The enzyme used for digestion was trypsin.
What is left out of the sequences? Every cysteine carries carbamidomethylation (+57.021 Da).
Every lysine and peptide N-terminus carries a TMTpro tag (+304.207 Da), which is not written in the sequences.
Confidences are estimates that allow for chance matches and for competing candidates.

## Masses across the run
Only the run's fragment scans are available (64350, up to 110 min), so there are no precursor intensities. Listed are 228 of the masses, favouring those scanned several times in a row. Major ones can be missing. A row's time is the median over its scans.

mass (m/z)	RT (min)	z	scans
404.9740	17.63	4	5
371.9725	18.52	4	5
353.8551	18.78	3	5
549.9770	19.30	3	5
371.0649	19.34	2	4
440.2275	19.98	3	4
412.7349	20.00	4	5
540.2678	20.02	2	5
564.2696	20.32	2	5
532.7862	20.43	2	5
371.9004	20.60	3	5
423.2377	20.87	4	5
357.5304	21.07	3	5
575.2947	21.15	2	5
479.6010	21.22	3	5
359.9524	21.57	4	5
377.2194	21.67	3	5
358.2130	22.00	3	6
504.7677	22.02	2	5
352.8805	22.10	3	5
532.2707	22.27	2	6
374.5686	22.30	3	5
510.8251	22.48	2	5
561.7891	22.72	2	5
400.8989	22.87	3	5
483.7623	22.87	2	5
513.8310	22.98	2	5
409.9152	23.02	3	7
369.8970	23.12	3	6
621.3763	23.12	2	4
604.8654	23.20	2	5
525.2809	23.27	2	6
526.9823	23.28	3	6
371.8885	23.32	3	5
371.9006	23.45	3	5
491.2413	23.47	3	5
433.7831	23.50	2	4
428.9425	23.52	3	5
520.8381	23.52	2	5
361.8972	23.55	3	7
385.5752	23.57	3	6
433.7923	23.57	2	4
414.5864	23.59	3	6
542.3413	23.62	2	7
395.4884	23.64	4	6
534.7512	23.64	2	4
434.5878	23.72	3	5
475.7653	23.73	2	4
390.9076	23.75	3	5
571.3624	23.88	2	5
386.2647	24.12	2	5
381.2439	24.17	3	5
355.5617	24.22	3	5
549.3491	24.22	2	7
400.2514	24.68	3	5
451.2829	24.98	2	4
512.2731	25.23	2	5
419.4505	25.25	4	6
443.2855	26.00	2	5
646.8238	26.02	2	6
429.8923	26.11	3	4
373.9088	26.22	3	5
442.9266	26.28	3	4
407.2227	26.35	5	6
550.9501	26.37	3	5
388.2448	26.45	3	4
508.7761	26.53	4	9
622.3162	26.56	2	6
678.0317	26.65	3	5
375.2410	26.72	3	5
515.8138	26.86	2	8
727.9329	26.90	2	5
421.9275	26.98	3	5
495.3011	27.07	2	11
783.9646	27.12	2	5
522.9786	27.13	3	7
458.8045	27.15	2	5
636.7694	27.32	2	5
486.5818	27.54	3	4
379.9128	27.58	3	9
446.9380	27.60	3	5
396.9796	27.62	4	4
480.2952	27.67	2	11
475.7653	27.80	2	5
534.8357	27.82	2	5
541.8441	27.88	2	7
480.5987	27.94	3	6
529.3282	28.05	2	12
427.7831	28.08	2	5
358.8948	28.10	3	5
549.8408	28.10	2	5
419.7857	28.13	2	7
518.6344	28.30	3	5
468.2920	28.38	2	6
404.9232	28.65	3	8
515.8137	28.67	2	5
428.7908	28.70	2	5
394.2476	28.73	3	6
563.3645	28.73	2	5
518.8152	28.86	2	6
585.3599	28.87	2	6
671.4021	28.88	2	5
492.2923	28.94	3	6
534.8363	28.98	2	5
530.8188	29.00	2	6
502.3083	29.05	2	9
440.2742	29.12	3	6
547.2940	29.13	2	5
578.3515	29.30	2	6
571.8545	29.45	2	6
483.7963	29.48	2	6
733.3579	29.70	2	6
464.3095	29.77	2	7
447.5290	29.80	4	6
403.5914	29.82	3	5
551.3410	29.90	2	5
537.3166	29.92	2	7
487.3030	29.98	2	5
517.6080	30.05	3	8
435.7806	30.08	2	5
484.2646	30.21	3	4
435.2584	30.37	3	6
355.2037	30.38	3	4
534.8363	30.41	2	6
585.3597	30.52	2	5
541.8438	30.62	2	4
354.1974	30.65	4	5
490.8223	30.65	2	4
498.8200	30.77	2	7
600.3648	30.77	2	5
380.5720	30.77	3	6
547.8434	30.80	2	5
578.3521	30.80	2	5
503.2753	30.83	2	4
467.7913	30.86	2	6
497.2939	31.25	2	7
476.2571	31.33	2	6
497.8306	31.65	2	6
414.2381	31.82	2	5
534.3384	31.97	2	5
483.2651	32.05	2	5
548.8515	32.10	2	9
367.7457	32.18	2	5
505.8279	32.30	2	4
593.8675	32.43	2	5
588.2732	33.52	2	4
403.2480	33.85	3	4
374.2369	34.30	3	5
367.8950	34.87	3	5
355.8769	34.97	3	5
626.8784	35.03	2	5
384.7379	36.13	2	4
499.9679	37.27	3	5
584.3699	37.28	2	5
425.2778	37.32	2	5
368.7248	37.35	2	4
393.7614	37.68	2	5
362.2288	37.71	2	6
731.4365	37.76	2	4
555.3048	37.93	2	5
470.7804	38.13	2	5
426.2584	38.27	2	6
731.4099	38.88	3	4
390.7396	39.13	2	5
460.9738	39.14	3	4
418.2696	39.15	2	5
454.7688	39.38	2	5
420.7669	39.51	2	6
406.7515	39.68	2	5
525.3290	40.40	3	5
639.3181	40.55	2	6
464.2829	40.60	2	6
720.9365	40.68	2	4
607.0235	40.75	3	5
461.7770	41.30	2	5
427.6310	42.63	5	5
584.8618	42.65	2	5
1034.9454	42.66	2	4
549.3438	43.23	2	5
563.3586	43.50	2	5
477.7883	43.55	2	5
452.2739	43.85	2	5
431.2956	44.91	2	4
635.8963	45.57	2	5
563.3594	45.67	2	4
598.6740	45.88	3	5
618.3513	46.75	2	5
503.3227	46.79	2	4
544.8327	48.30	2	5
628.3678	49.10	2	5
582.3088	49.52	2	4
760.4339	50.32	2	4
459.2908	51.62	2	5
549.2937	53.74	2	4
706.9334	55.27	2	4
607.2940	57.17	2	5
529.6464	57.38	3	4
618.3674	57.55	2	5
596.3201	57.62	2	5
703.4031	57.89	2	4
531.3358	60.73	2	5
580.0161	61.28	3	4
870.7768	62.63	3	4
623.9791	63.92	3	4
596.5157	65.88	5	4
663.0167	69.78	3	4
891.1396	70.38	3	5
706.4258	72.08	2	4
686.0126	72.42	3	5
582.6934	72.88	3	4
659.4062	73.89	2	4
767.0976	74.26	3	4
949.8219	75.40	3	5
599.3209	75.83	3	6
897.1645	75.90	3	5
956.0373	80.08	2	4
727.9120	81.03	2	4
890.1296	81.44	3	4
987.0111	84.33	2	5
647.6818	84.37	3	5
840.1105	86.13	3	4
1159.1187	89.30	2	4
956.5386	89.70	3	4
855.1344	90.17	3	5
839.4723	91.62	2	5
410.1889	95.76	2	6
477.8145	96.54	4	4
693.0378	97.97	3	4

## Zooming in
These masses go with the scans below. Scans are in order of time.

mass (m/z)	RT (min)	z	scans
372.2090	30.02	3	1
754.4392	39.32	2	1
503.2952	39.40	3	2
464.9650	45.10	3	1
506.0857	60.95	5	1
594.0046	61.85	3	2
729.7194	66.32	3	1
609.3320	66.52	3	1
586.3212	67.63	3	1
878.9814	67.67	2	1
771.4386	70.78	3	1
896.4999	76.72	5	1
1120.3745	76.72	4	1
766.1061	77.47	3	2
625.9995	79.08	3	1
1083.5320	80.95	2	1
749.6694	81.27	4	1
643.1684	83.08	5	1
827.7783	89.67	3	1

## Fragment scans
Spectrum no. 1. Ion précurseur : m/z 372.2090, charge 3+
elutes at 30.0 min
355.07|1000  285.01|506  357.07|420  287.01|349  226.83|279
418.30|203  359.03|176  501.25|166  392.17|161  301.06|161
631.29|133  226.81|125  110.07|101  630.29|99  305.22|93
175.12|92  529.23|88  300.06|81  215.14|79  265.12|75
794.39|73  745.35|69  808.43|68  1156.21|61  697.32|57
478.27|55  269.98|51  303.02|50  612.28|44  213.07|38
Candidates, best first:
- LPAHGCR | favoured
Ion assignments:
mz,ion
175.12,y1
392.17,y3
529.23,y4
265.12,y4(2+)
697.32,y6
418.30,b1
110.07,immonium H
305.22,intact tag

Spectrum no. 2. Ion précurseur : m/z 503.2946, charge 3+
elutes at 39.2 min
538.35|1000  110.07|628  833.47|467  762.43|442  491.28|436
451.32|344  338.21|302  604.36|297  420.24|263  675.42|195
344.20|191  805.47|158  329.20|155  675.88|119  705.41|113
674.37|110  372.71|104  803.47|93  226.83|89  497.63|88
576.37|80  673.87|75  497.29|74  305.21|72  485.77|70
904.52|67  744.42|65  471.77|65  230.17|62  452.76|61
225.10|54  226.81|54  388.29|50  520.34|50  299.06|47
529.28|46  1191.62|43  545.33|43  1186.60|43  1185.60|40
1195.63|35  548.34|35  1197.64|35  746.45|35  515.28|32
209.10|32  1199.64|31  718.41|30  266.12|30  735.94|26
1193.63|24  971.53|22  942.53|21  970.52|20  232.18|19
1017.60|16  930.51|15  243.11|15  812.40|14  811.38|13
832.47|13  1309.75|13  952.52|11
Candidates, best first:
- DALTGAHSK | secure
Ion assignments:
mz,ion
451.32,y1
538.35,y2
338.21,y3(2+)
746.45,y4
803.47,y5
904.52,y6
452.76,y6(2+)
1017.60,y7
420.24,b1
491.28,b2
604.36,b3
705.41,b4
762.43,b5
833.47,b6
970.52,b7
485.77,b7(2+)
529.28,b8(2+)
520.34,y2-H2O
329.20,y3-H2O(2+)
744.42,b5-H2O
952.52,b7-H2O
576.37,a3
805.47,a6
942.53,a7
497.29,prec-H2O(3+)
209.10,internal-AH
225.10,internal-HS
266.12,internal-GAH
110.07,immonium H
305.21,intact tag
497.63,prec-H2O(3+) M+1
971.53,b7 M+1

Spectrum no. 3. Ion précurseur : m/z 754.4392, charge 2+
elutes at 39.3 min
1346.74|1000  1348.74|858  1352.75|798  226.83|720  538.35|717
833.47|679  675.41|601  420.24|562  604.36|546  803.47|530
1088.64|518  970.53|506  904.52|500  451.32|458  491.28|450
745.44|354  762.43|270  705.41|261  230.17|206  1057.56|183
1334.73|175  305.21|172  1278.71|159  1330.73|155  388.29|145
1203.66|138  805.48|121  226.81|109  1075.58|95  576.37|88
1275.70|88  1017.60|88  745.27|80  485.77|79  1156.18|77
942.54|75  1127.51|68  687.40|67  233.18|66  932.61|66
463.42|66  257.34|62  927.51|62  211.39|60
Same neutral mass as scan 2, at another charge and at about the same time. Recurring here: that scan's b6, b7, b7(2+), y1, y2, y5, y6 and y7.
Candidates, best first:
- DALTGAHSK | secure
Ion assignments:
mz,ion
451.32,y1
538.35,y2
675.41,y3
803.47,y5
904.52,y6
1017.60,y7
1088.64,y8
420.24,b1
491.28,b2
604.36,b3
705.41,b4
762.43,b5
833.47,b6
970.53,b7
485.77,b7(2+)
1057.56,b8
687.40,b4-H2O
576.37,a3
805.48,a6
942.54,a7
745.44,prec-H2O(2+)
305.21,intact tag

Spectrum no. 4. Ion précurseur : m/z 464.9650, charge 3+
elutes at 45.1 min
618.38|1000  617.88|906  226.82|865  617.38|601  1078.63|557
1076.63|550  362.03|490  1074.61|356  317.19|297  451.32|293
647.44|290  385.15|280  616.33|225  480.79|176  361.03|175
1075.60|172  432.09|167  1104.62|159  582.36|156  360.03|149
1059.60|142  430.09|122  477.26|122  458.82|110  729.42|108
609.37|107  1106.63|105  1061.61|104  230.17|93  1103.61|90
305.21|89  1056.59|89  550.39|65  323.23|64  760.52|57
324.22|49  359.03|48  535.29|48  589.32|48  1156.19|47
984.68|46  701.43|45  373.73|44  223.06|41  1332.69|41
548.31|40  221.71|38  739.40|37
Candidates, best first:
- GDRIPVK | secure
Ion assignments:
mz,ion
451.32,y1
550.39,y2
647.44,y3
324.22,y3(2+)
760.52,y4
458.82,y5(2+)
477.26,b2
317.19,b3(2+)
373.73,b4(2+)
616.33,b3-NH3
729.42,b4-NH3
305.21,intact tag

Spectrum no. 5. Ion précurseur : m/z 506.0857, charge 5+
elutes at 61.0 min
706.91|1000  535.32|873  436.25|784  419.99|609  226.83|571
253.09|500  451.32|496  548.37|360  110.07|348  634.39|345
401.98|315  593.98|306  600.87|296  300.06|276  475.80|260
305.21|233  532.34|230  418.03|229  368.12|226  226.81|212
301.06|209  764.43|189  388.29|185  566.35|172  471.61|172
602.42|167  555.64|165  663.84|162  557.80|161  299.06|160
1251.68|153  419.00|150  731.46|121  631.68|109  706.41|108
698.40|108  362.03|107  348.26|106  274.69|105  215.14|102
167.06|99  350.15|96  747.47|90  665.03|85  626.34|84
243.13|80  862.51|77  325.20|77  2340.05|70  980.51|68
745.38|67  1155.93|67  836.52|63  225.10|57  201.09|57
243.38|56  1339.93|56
Candidates, best first:
- MVVLDHDPDHIETLRK | secure
Ion assignments:
mz,ion
451.32,y1
475.80,y5(2+)
532.34,y6(2+)
600.87,y7(2+)
706.91,y9(2+)
471.61,y9(3+)
764.43,y10(2+)
555.64,y11(3+)
593.98,y12(3+)
631.68,y13(3+)
436.25,b1
535.32,b2
634.39,b3
747.47,b4
862.51,b5
557.80,b7(2+)
663.84,b9(2+)
698.40,y9-NH3(2+)
215.14,internal-TL
225.10,internal-DH-CO
243.13,internal-IE
253.09,internal-DH
350.15,internal-HDP
368.12,internal-DHD
110.07,immonium H
305.21,intact tag

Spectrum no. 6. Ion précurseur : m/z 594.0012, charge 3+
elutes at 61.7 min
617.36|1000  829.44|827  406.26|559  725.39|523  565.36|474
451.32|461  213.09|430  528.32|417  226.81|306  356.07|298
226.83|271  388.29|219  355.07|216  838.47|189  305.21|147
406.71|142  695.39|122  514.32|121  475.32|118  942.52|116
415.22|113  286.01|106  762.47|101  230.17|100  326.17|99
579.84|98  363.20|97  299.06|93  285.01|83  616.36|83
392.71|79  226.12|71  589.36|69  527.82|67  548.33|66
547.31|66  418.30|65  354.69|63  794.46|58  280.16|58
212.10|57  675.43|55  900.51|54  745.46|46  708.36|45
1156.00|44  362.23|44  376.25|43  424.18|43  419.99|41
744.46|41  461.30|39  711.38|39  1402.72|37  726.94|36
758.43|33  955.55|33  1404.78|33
Candidates, best first:
- TPNPDILCNK | secure
Ion assignments:
mz,ion
451.32,y1
565.36,y2
725.39,y3
363.20,y3(2+)
838.47,y4
406.26,b1
617.36,b3
829.44,b5
942.52,b6
548.33,y2-NH3
708.36,y3-NH3
354.69,y3-NH3(2+)
475.32,a2
589.36,a3
212.10,internal-PN
213.09,internal-PD
326.17,internal-PDI
424.18,internal-PNPD
305.21,intact tag
Looks chimeric with: GILSSPQVDEK, charge 3, m/z 594.35; its peaks: b4 675.43, y3 695.39, b5 762.47, y4 794.46

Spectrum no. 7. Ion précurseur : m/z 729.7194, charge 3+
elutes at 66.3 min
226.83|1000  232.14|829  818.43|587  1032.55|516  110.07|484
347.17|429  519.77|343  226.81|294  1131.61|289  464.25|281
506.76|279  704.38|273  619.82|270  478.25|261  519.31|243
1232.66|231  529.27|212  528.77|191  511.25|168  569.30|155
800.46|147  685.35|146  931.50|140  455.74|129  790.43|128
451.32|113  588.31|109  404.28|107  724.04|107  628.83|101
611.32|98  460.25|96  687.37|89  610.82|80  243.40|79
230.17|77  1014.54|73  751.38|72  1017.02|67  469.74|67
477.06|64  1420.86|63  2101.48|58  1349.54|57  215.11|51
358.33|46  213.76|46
Candidates, best first:
- VDANNHTVTMLVQIN(+0.98)GR | secure
Ion assignments:
mz,ion
232.14,y2
347.17,y3
460.25,y4
588.31,y5
687.37,y6
800.46,y7
931.50,y8
1032.55,y9
1131.61,y10
1232.66,y11
404.28,b1
519.31,b2
704.38,b4
818.43,b5
478.25,b6(2+)
528.77,b7(2+)
628.83,b9(2+)
215.11,y2-NH3
1014.54,y9-H2O
469.74,b6-NH3(2+)
519.77,b7-H2O(2+)
569.30,b8-H2O(2+)
619.82,b9-H2O(2+)
685.35,b10-H2O(2+)
790.43,a5
724.04,prec-NH3(3+)
110.07,immonium H
529.27,b7(2+) M+1

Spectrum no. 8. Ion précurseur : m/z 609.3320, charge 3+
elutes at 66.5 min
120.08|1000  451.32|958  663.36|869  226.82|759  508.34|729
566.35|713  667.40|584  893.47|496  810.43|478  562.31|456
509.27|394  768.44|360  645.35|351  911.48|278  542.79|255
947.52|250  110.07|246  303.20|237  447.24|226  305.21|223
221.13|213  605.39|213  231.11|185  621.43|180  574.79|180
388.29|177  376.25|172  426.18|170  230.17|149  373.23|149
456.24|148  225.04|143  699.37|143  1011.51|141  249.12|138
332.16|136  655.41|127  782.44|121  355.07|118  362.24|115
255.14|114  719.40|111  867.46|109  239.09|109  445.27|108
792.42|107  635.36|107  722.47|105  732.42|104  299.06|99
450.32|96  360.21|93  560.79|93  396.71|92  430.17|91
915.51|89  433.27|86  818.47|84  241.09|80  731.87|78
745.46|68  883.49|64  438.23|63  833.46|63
Candidates, best first:
- AGQ(+0.98)TFTFTTDK | secure
Ion assignments:
mz,ion
451.32,y1
566.35,y2
667.40,y3
768.44,y4
915.51,y5
376.25,b1
433.27,b2
562.31,b3
663.36,b4
810.43,b5
911.48,b6
645.35,b4-H2O
792.42,b5-H2O
893.47,b6-H2O
782.44,a5
883.49,a6
221.13,internal-TF-CO
231.11,internal-TF-H2O
249.12,internal-TF
120.08,immonium F
305.21,intact tag

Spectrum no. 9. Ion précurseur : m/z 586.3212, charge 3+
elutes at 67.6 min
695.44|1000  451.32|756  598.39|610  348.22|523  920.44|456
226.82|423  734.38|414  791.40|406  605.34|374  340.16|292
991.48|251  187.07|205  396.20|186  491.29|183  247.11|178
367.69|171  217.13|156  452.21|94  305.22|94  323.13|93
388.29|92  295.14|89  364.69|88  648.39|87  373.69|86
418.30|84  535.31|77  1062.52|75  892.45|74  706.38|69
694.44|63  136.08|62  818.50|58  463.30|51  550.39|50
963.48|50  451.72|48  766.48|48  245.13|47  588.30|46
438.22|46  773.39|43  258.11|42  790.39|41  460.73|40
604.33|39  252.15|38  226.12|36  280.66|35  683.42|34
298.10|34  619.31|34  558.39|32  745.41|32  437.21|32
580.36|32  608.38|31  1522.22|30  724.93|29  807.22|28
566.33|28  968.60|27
Candidates, best first:
- WNEGEAAPFK | secure
Ion assignments:
mz,ion
451.32,y1
598.39,y2
695.44,y3
348.22,y3(2+)
766.48,y4
491.29,b1
605.34,b2
734.38,b3
791.40,b4
920.44,b5
991.48,b6
1062.52,b7
773.39,b4-H2O
463.30,a1
706.38,a3
892.45,a5
963.48,a6
187.07,internal-EG
217.13,internal-PF-CO
245.13,internal-PF
258.11,internal-GEA
305.22,intact tag

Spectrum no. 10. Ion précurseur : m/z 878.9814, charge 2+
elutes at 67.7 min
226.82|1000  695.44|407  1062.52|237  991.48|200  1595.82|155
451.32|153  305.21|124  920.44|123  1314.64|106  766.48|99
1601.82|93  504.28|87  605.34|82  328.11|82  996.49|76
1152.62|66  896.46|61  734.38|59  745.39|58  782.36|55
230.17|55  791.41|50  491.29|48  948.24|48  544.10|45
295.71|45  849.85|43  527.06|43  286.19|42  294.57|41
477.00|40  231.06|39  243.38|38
Same neutral mass as scan 9, in a different charge state and at about the same time. Recurring here: that scan's b2, b3, b5, b6, b7, y1, y3 and y4.
Candidates, best first:
- WNEGEAAPFK | secure
Ion assignments:
mz,ion
451.32,y1
695.44,y3
766.48,y4
1152.62,y8
491.29,b1
605.34,b2
734.38,b3
920.44,b5
991.48,b6
1062.52,b7
305.21,intact tag

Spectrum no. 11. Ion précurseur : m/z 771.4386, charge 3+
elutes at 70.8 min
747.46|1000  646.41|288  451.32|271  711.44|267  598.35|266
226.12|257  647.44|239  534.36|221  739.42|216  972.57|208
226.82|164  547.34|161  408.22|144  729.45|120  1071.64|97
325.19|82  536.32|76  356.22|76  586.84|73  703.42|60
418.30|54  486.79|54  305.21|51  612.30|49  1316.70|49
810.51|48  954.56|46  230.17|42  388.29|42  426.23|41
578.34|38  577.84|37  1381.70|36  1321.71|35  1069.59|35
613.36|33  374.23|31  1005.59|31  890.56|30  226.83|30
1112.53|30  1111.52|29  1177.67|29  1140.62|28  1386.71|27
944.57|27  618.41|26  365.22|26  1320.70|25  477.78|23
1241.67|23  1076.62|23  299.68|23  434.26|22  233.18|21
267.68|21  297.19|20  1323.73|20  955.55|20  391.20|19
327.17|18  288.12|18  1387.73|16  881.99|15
Candidates, best first:
- LEVTPQVTADGSVIM(+15.99)K | secure
Ion assignments:
mz,ion
451.32,y1
598.35,y2
299.68,y2(2+)
711.44,y3
356.22,y3(2+)
810.51,y4
954.56,y6
477.78,y6(2+)
1069.59,y7
1140.62,y8
1241.67,y9
418.30,b1
547.34,b2
646.41,b3
747.46,b4
972.57,b6
1071.64,b7
534.36,y2-CH4SO
267.68,y2-CH4SO(2+)
647.44,y3-CH4SO
890.56,y6-CH4SO
1005.59,y7-CH4SO
1076.62,y8-CH4SO
1177.67,y9-CH4SO
729.45,b4-H2O
955.55,b6-NH3
618.41,a3
944.57,a6
226.12,internal-PQ
288.12,internal-TAD
325.19,internal-PQV
327.17,internal-TPQ
426.23,internal-VTPQ
612.30,internal-PQVTAD
305.21,intact tag

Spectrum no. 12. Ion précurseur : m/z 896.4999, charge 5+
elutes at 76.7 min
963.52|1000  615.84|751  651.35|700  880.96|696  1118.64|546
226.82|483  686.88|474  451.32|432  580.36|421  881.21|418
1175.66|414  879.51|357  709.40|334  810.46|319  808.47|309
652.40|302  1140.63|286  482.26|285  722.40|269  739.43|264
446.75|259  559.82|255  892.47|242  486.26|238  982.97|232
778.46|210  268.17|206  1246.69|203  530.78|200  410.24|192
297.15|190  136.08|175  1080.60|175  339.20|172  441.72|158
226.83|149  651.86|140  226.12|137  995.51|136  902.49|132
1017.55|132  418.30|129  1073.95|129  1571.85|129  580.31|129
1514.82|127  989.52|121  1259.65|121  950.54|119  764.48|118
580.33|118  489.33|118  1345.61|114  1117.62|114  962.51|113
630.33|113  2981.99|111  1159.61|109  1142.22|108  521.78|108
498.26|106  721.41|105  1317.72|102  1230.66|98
Candidates, best first:
- LAYSYSAQAPLVDEEKEKDPSLAPQALAEK | probable
Ion assignments:
mz,ion
451.32,y1
580.36,y2
764.48,y4
1073.95,y21(3+)
418.30,b1
489.33,b2
652.40,b3
739.43,b4
902.49,b5
989.52,b6
1259.65,b9
1017.55,b19(3+)
721.41,b4-H2O
136.08,immonium Y

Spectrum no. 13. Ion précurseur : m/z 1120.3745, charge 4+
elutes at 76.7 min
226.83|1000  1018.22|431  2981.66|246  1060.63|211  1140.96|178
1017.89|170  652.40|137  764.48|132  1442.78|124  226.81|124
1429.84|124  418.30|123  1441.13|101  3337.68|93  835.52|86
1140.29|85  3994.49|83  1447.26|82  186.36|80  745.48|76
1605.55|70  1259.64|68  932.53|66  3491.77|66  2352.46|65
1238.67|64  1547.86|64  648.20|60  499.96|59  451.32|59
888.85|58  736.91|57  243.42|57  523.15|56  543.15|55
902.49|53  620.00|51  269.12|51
Same neutral mass as scan 12, in a different charge state and at about the same time. Shared peaks include scan 12's b1, b3, b5, b9, y1 and y4.
Candidates, best first:
- LAYSYSAQAPLVDEEKEKDPSLAPQALAEK | probable
Ion assignments:
mz,ion
451.32,y1
764.48,y4
835.52,y5
1060.63,y7
932.53,y17(3+)
418.30,b1
652.40,b3
902.49,b5
1259.64,b9
1140.29,b23(3+)

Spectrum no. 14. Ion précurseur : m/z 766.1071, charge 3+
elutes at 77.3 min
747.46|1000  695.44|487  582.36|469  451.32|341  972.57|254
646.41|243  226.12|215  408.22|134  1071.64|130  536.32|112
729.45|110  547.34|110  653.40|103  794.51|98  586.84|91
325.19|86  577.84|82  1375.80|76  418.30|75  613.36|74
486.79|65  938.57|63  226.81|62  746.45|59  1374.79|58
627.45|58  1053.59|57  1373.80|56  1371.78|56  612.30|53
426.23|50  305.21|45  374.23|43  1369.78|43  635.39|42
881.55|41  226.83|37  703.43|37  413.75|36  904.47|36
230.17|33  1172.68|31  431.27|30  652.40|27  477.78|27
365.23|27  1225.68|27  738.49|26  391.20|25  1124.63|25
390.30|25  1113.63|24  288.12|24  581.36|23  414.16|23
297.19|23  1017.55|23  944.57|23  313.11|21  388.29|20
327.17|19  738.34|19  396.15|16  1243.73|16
Compared with scan 11, the neutral mass is about 15.99 Da lighter. The peaks in common include that scan's b1, b2, b3, b4, b6, b7 and y1. Shifted by that mass: that scan's y2 to 582.36, y3 to 695.44, y4 to 794.51, y6 to 938.57, y7 to 1053.59.
Candidates, best first:
- LEVTPQVTADGSVIMK | secure
Ion assignments:
mz,ion
451.32,y1
582.36,y2
695.44,y3
794.51,y4
881.55,y5
938.57,y6
1053.59,y7
1124.63,y8
1225.68,y9
418.30,b1
547.34,b2
646.41,b3
747.46,b4
972.57,b6
1071.64,b7
1172.68,b8
1243.73,b9
729.45,b4-H2O
390.30,a1
944.57,a6
226.12,internal-PQ
288.12,internal-TAD
325.19,internal-PQV
327.17,internal-TPQ
426.23,internal-VTPQ
612.30,internal-PQVTAD
305.21,intact tag
Looks chimeric with: IQNEDLIILR, charge 2, m/z 765.96; its peaks: y5 627.45, b5 904.47, b6 1017.55, y9 1113.63

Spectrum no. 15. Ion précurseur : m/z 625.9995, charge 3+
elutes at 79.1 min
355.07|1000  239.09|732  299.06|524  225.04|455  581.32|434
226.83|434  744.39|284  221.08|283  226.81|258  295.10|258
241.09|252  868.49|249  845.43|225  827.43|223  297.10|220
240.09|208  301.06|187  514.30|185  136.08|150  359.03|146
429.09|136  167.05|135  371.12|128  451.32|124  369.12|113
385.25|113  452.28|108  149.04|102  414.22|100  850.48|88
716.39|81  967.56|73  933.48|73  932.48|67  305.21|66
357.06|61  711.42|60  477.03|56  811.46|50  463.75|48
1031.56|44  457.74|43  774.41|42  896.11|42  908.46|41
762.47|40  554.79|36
Candidates, best first:
- FEYTVGTM(+15.99)IELPR | secure
Ion assignments:
mz,ion
385.25,y3
514.30,y4
774.41,y6
932.48,y8
1031.56,y9
452.28,b1
581.32,b2
744.39,b3
845.43,b4
811.46,y7-CH4SO
868.49,y8-CH4SO
457.74,y8-H2O(2+)
967.56,y9-CH4SO
827.43,b4-H2O
716.39,a3
136.08,immonium Y
305.21,intact tag
933.48,y8 M+1

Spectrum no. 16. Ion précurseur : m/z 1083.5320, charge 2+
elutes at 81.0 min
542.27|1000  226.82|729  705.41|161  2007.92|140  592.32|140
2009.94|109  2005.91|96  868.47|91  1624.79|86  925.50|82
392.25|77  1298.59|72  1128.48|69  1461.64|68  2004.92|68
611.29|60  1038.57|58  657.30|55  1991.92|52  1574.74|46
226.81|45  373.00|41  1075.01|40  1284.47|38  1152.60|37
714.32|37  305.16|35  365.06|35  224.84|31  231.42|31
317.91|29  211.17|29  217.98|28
Candidates, best first:
- SAELYGINNWGN(+0.98)GYFR | secure
Ion assignments:
mz,ion
542.27,y4
657.30,y5
714.32,y6
1128.48,y9
1298.59,y11
1461.64,y12
1574.74,y13
392.25,b1
592.32,b3
705.41,b4
868.47,b5
925.50,b6
1038.57,b7
1152.60,b8
1624.79,b12
1991.92,b15
305.16,y2-NH3
1075.01,prec-NH3(2+)

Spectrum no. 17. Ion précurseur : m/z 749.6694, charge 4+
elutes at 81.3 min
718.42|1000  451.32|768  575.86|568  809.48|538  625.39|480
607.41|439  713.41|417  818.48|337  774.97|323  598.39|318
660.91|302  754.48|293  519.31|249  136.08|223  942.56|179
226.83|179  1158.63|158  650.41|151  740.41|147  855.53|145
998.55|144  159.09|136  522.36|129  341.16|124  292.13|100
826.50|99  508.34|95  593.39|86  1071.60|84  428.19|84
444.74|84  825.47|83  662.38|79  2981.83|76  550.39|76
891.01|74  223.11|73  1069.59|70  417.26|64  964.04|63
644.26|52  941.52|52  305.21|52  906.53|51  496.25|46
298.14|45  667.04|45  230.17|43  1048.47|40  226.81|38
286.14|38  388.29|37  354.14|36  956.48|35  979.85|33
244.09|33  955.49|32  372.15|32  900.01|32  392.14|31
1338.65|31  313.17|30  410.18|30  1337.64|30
Candidates, best first:
- KGGGEIVADLSYQAGDIDFK | secure
Ion assignments:
mz,ion
451.32,y1
598.39,y2
713.41,y3
826.50,y4
941.52,y5
998.55,y6
1069.59,y7
519.31,b5(2+)
575.86,b6(2+)
625.39,b7(2+)
660.91,b8(2+)
718.42,b9(2+)
774.97,b10(2+)
818.48,b11(2+)
900.01,b12(2+)
964.04,b13(2+)
809.48,y4-NH3
891.01,b12-H2O(2+)
244.09,internal-GGE
286.14,internal-VAD
292.13,internal-YQ
372.15,internal-QAGD
136.08,immonium Y
305.21,intact tag

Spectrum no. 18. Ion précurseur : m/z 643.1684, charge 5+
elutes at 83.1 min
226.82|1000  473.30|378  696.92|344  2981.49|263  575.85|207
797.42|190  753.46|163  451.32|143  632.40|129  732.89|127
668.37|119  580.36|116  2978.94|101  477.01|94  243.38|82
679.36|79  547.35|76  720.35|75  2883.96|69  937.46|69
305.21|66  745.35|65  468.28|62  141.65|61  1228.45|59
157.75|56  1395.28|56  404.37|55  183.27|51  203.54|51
Candidates, best first:
- IKDQGLELIEESSTDPLRPPLPR | probable
Ion assignments:
mz,ion
473.30,y8(2+)
668.37,y12(2+)
732.89,y13(2+)
797.42,y14(2+)
547.35,b4(2+)
575.85,b5(2+)
632.40,b6(2+)
696.92,b7(2+)
753.46,b8(2+)
305.21,intact tag

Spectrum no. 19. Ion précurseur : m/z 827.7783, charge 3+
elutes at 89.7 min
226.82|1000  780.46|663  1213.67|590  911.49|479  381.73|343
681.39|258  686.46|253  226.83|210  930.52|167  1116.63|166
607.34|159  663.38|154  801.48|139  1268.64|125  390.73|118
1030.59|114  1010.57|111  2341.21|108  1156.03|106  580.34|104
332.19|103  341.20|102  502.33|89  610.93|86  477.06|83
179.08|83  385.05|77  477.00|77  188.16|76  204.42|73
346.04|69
Candidates, best first:
- FQTVMVEEPSVEDAITILR | secure
Ion assignments:
mz,ion
502.33,y4
686.46,y6
801.48,y7
930.52,y8
1116.63,y10
1213.67,y11
607.34,y11(2+)
580.34,b2
681.39,b3
780.46,b4
911.49,b5
1010.57,b6
1268.64,b8
663.38,b3-H2O

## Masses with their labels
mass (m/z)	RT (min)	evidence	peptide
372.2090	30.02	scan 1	LPAHGCR (uncertain)
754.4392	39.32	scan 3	DALTGAHSK
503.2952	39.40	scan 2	DALTGAHSK
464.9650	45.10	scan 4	GDRIPVK
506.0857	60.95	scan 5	MVVLDHDPDHIETLRK
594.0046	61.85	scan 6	TPNPDILCNK
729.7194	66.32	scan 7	VDANNHTVTMLVQIN(+0.98)GR
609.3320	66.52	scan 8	AGQ(+0.98)TFTFTTDK
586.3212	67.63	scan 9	WNEGEAAPFK
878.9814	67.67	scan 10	WNEGEAAPFK
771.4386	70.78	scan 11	LEVTPQVTADGSVIM(+15.99)K
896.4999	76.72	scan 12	LAYSYSAQAPLVDEEKEKDPSLAPQALAEK
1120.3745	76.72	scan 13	LAYSYSAQAPLVDEEKEKDPSLAPQALAEK
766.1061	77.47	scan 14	LEVTPQVTADGSVIMK
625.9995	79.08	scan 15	FEYTVGTM(+15.99)IELPR
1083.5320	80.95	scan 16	SAELYGINNWGN(+0.98)GYFR
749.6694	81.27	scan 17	KGGGEIVADLSYQAGDIDFK
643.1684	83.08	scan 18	IKDQGLELIEESSTDPLRPPLPR
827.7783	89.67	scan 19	FQTVMVEEPSVEDAITILR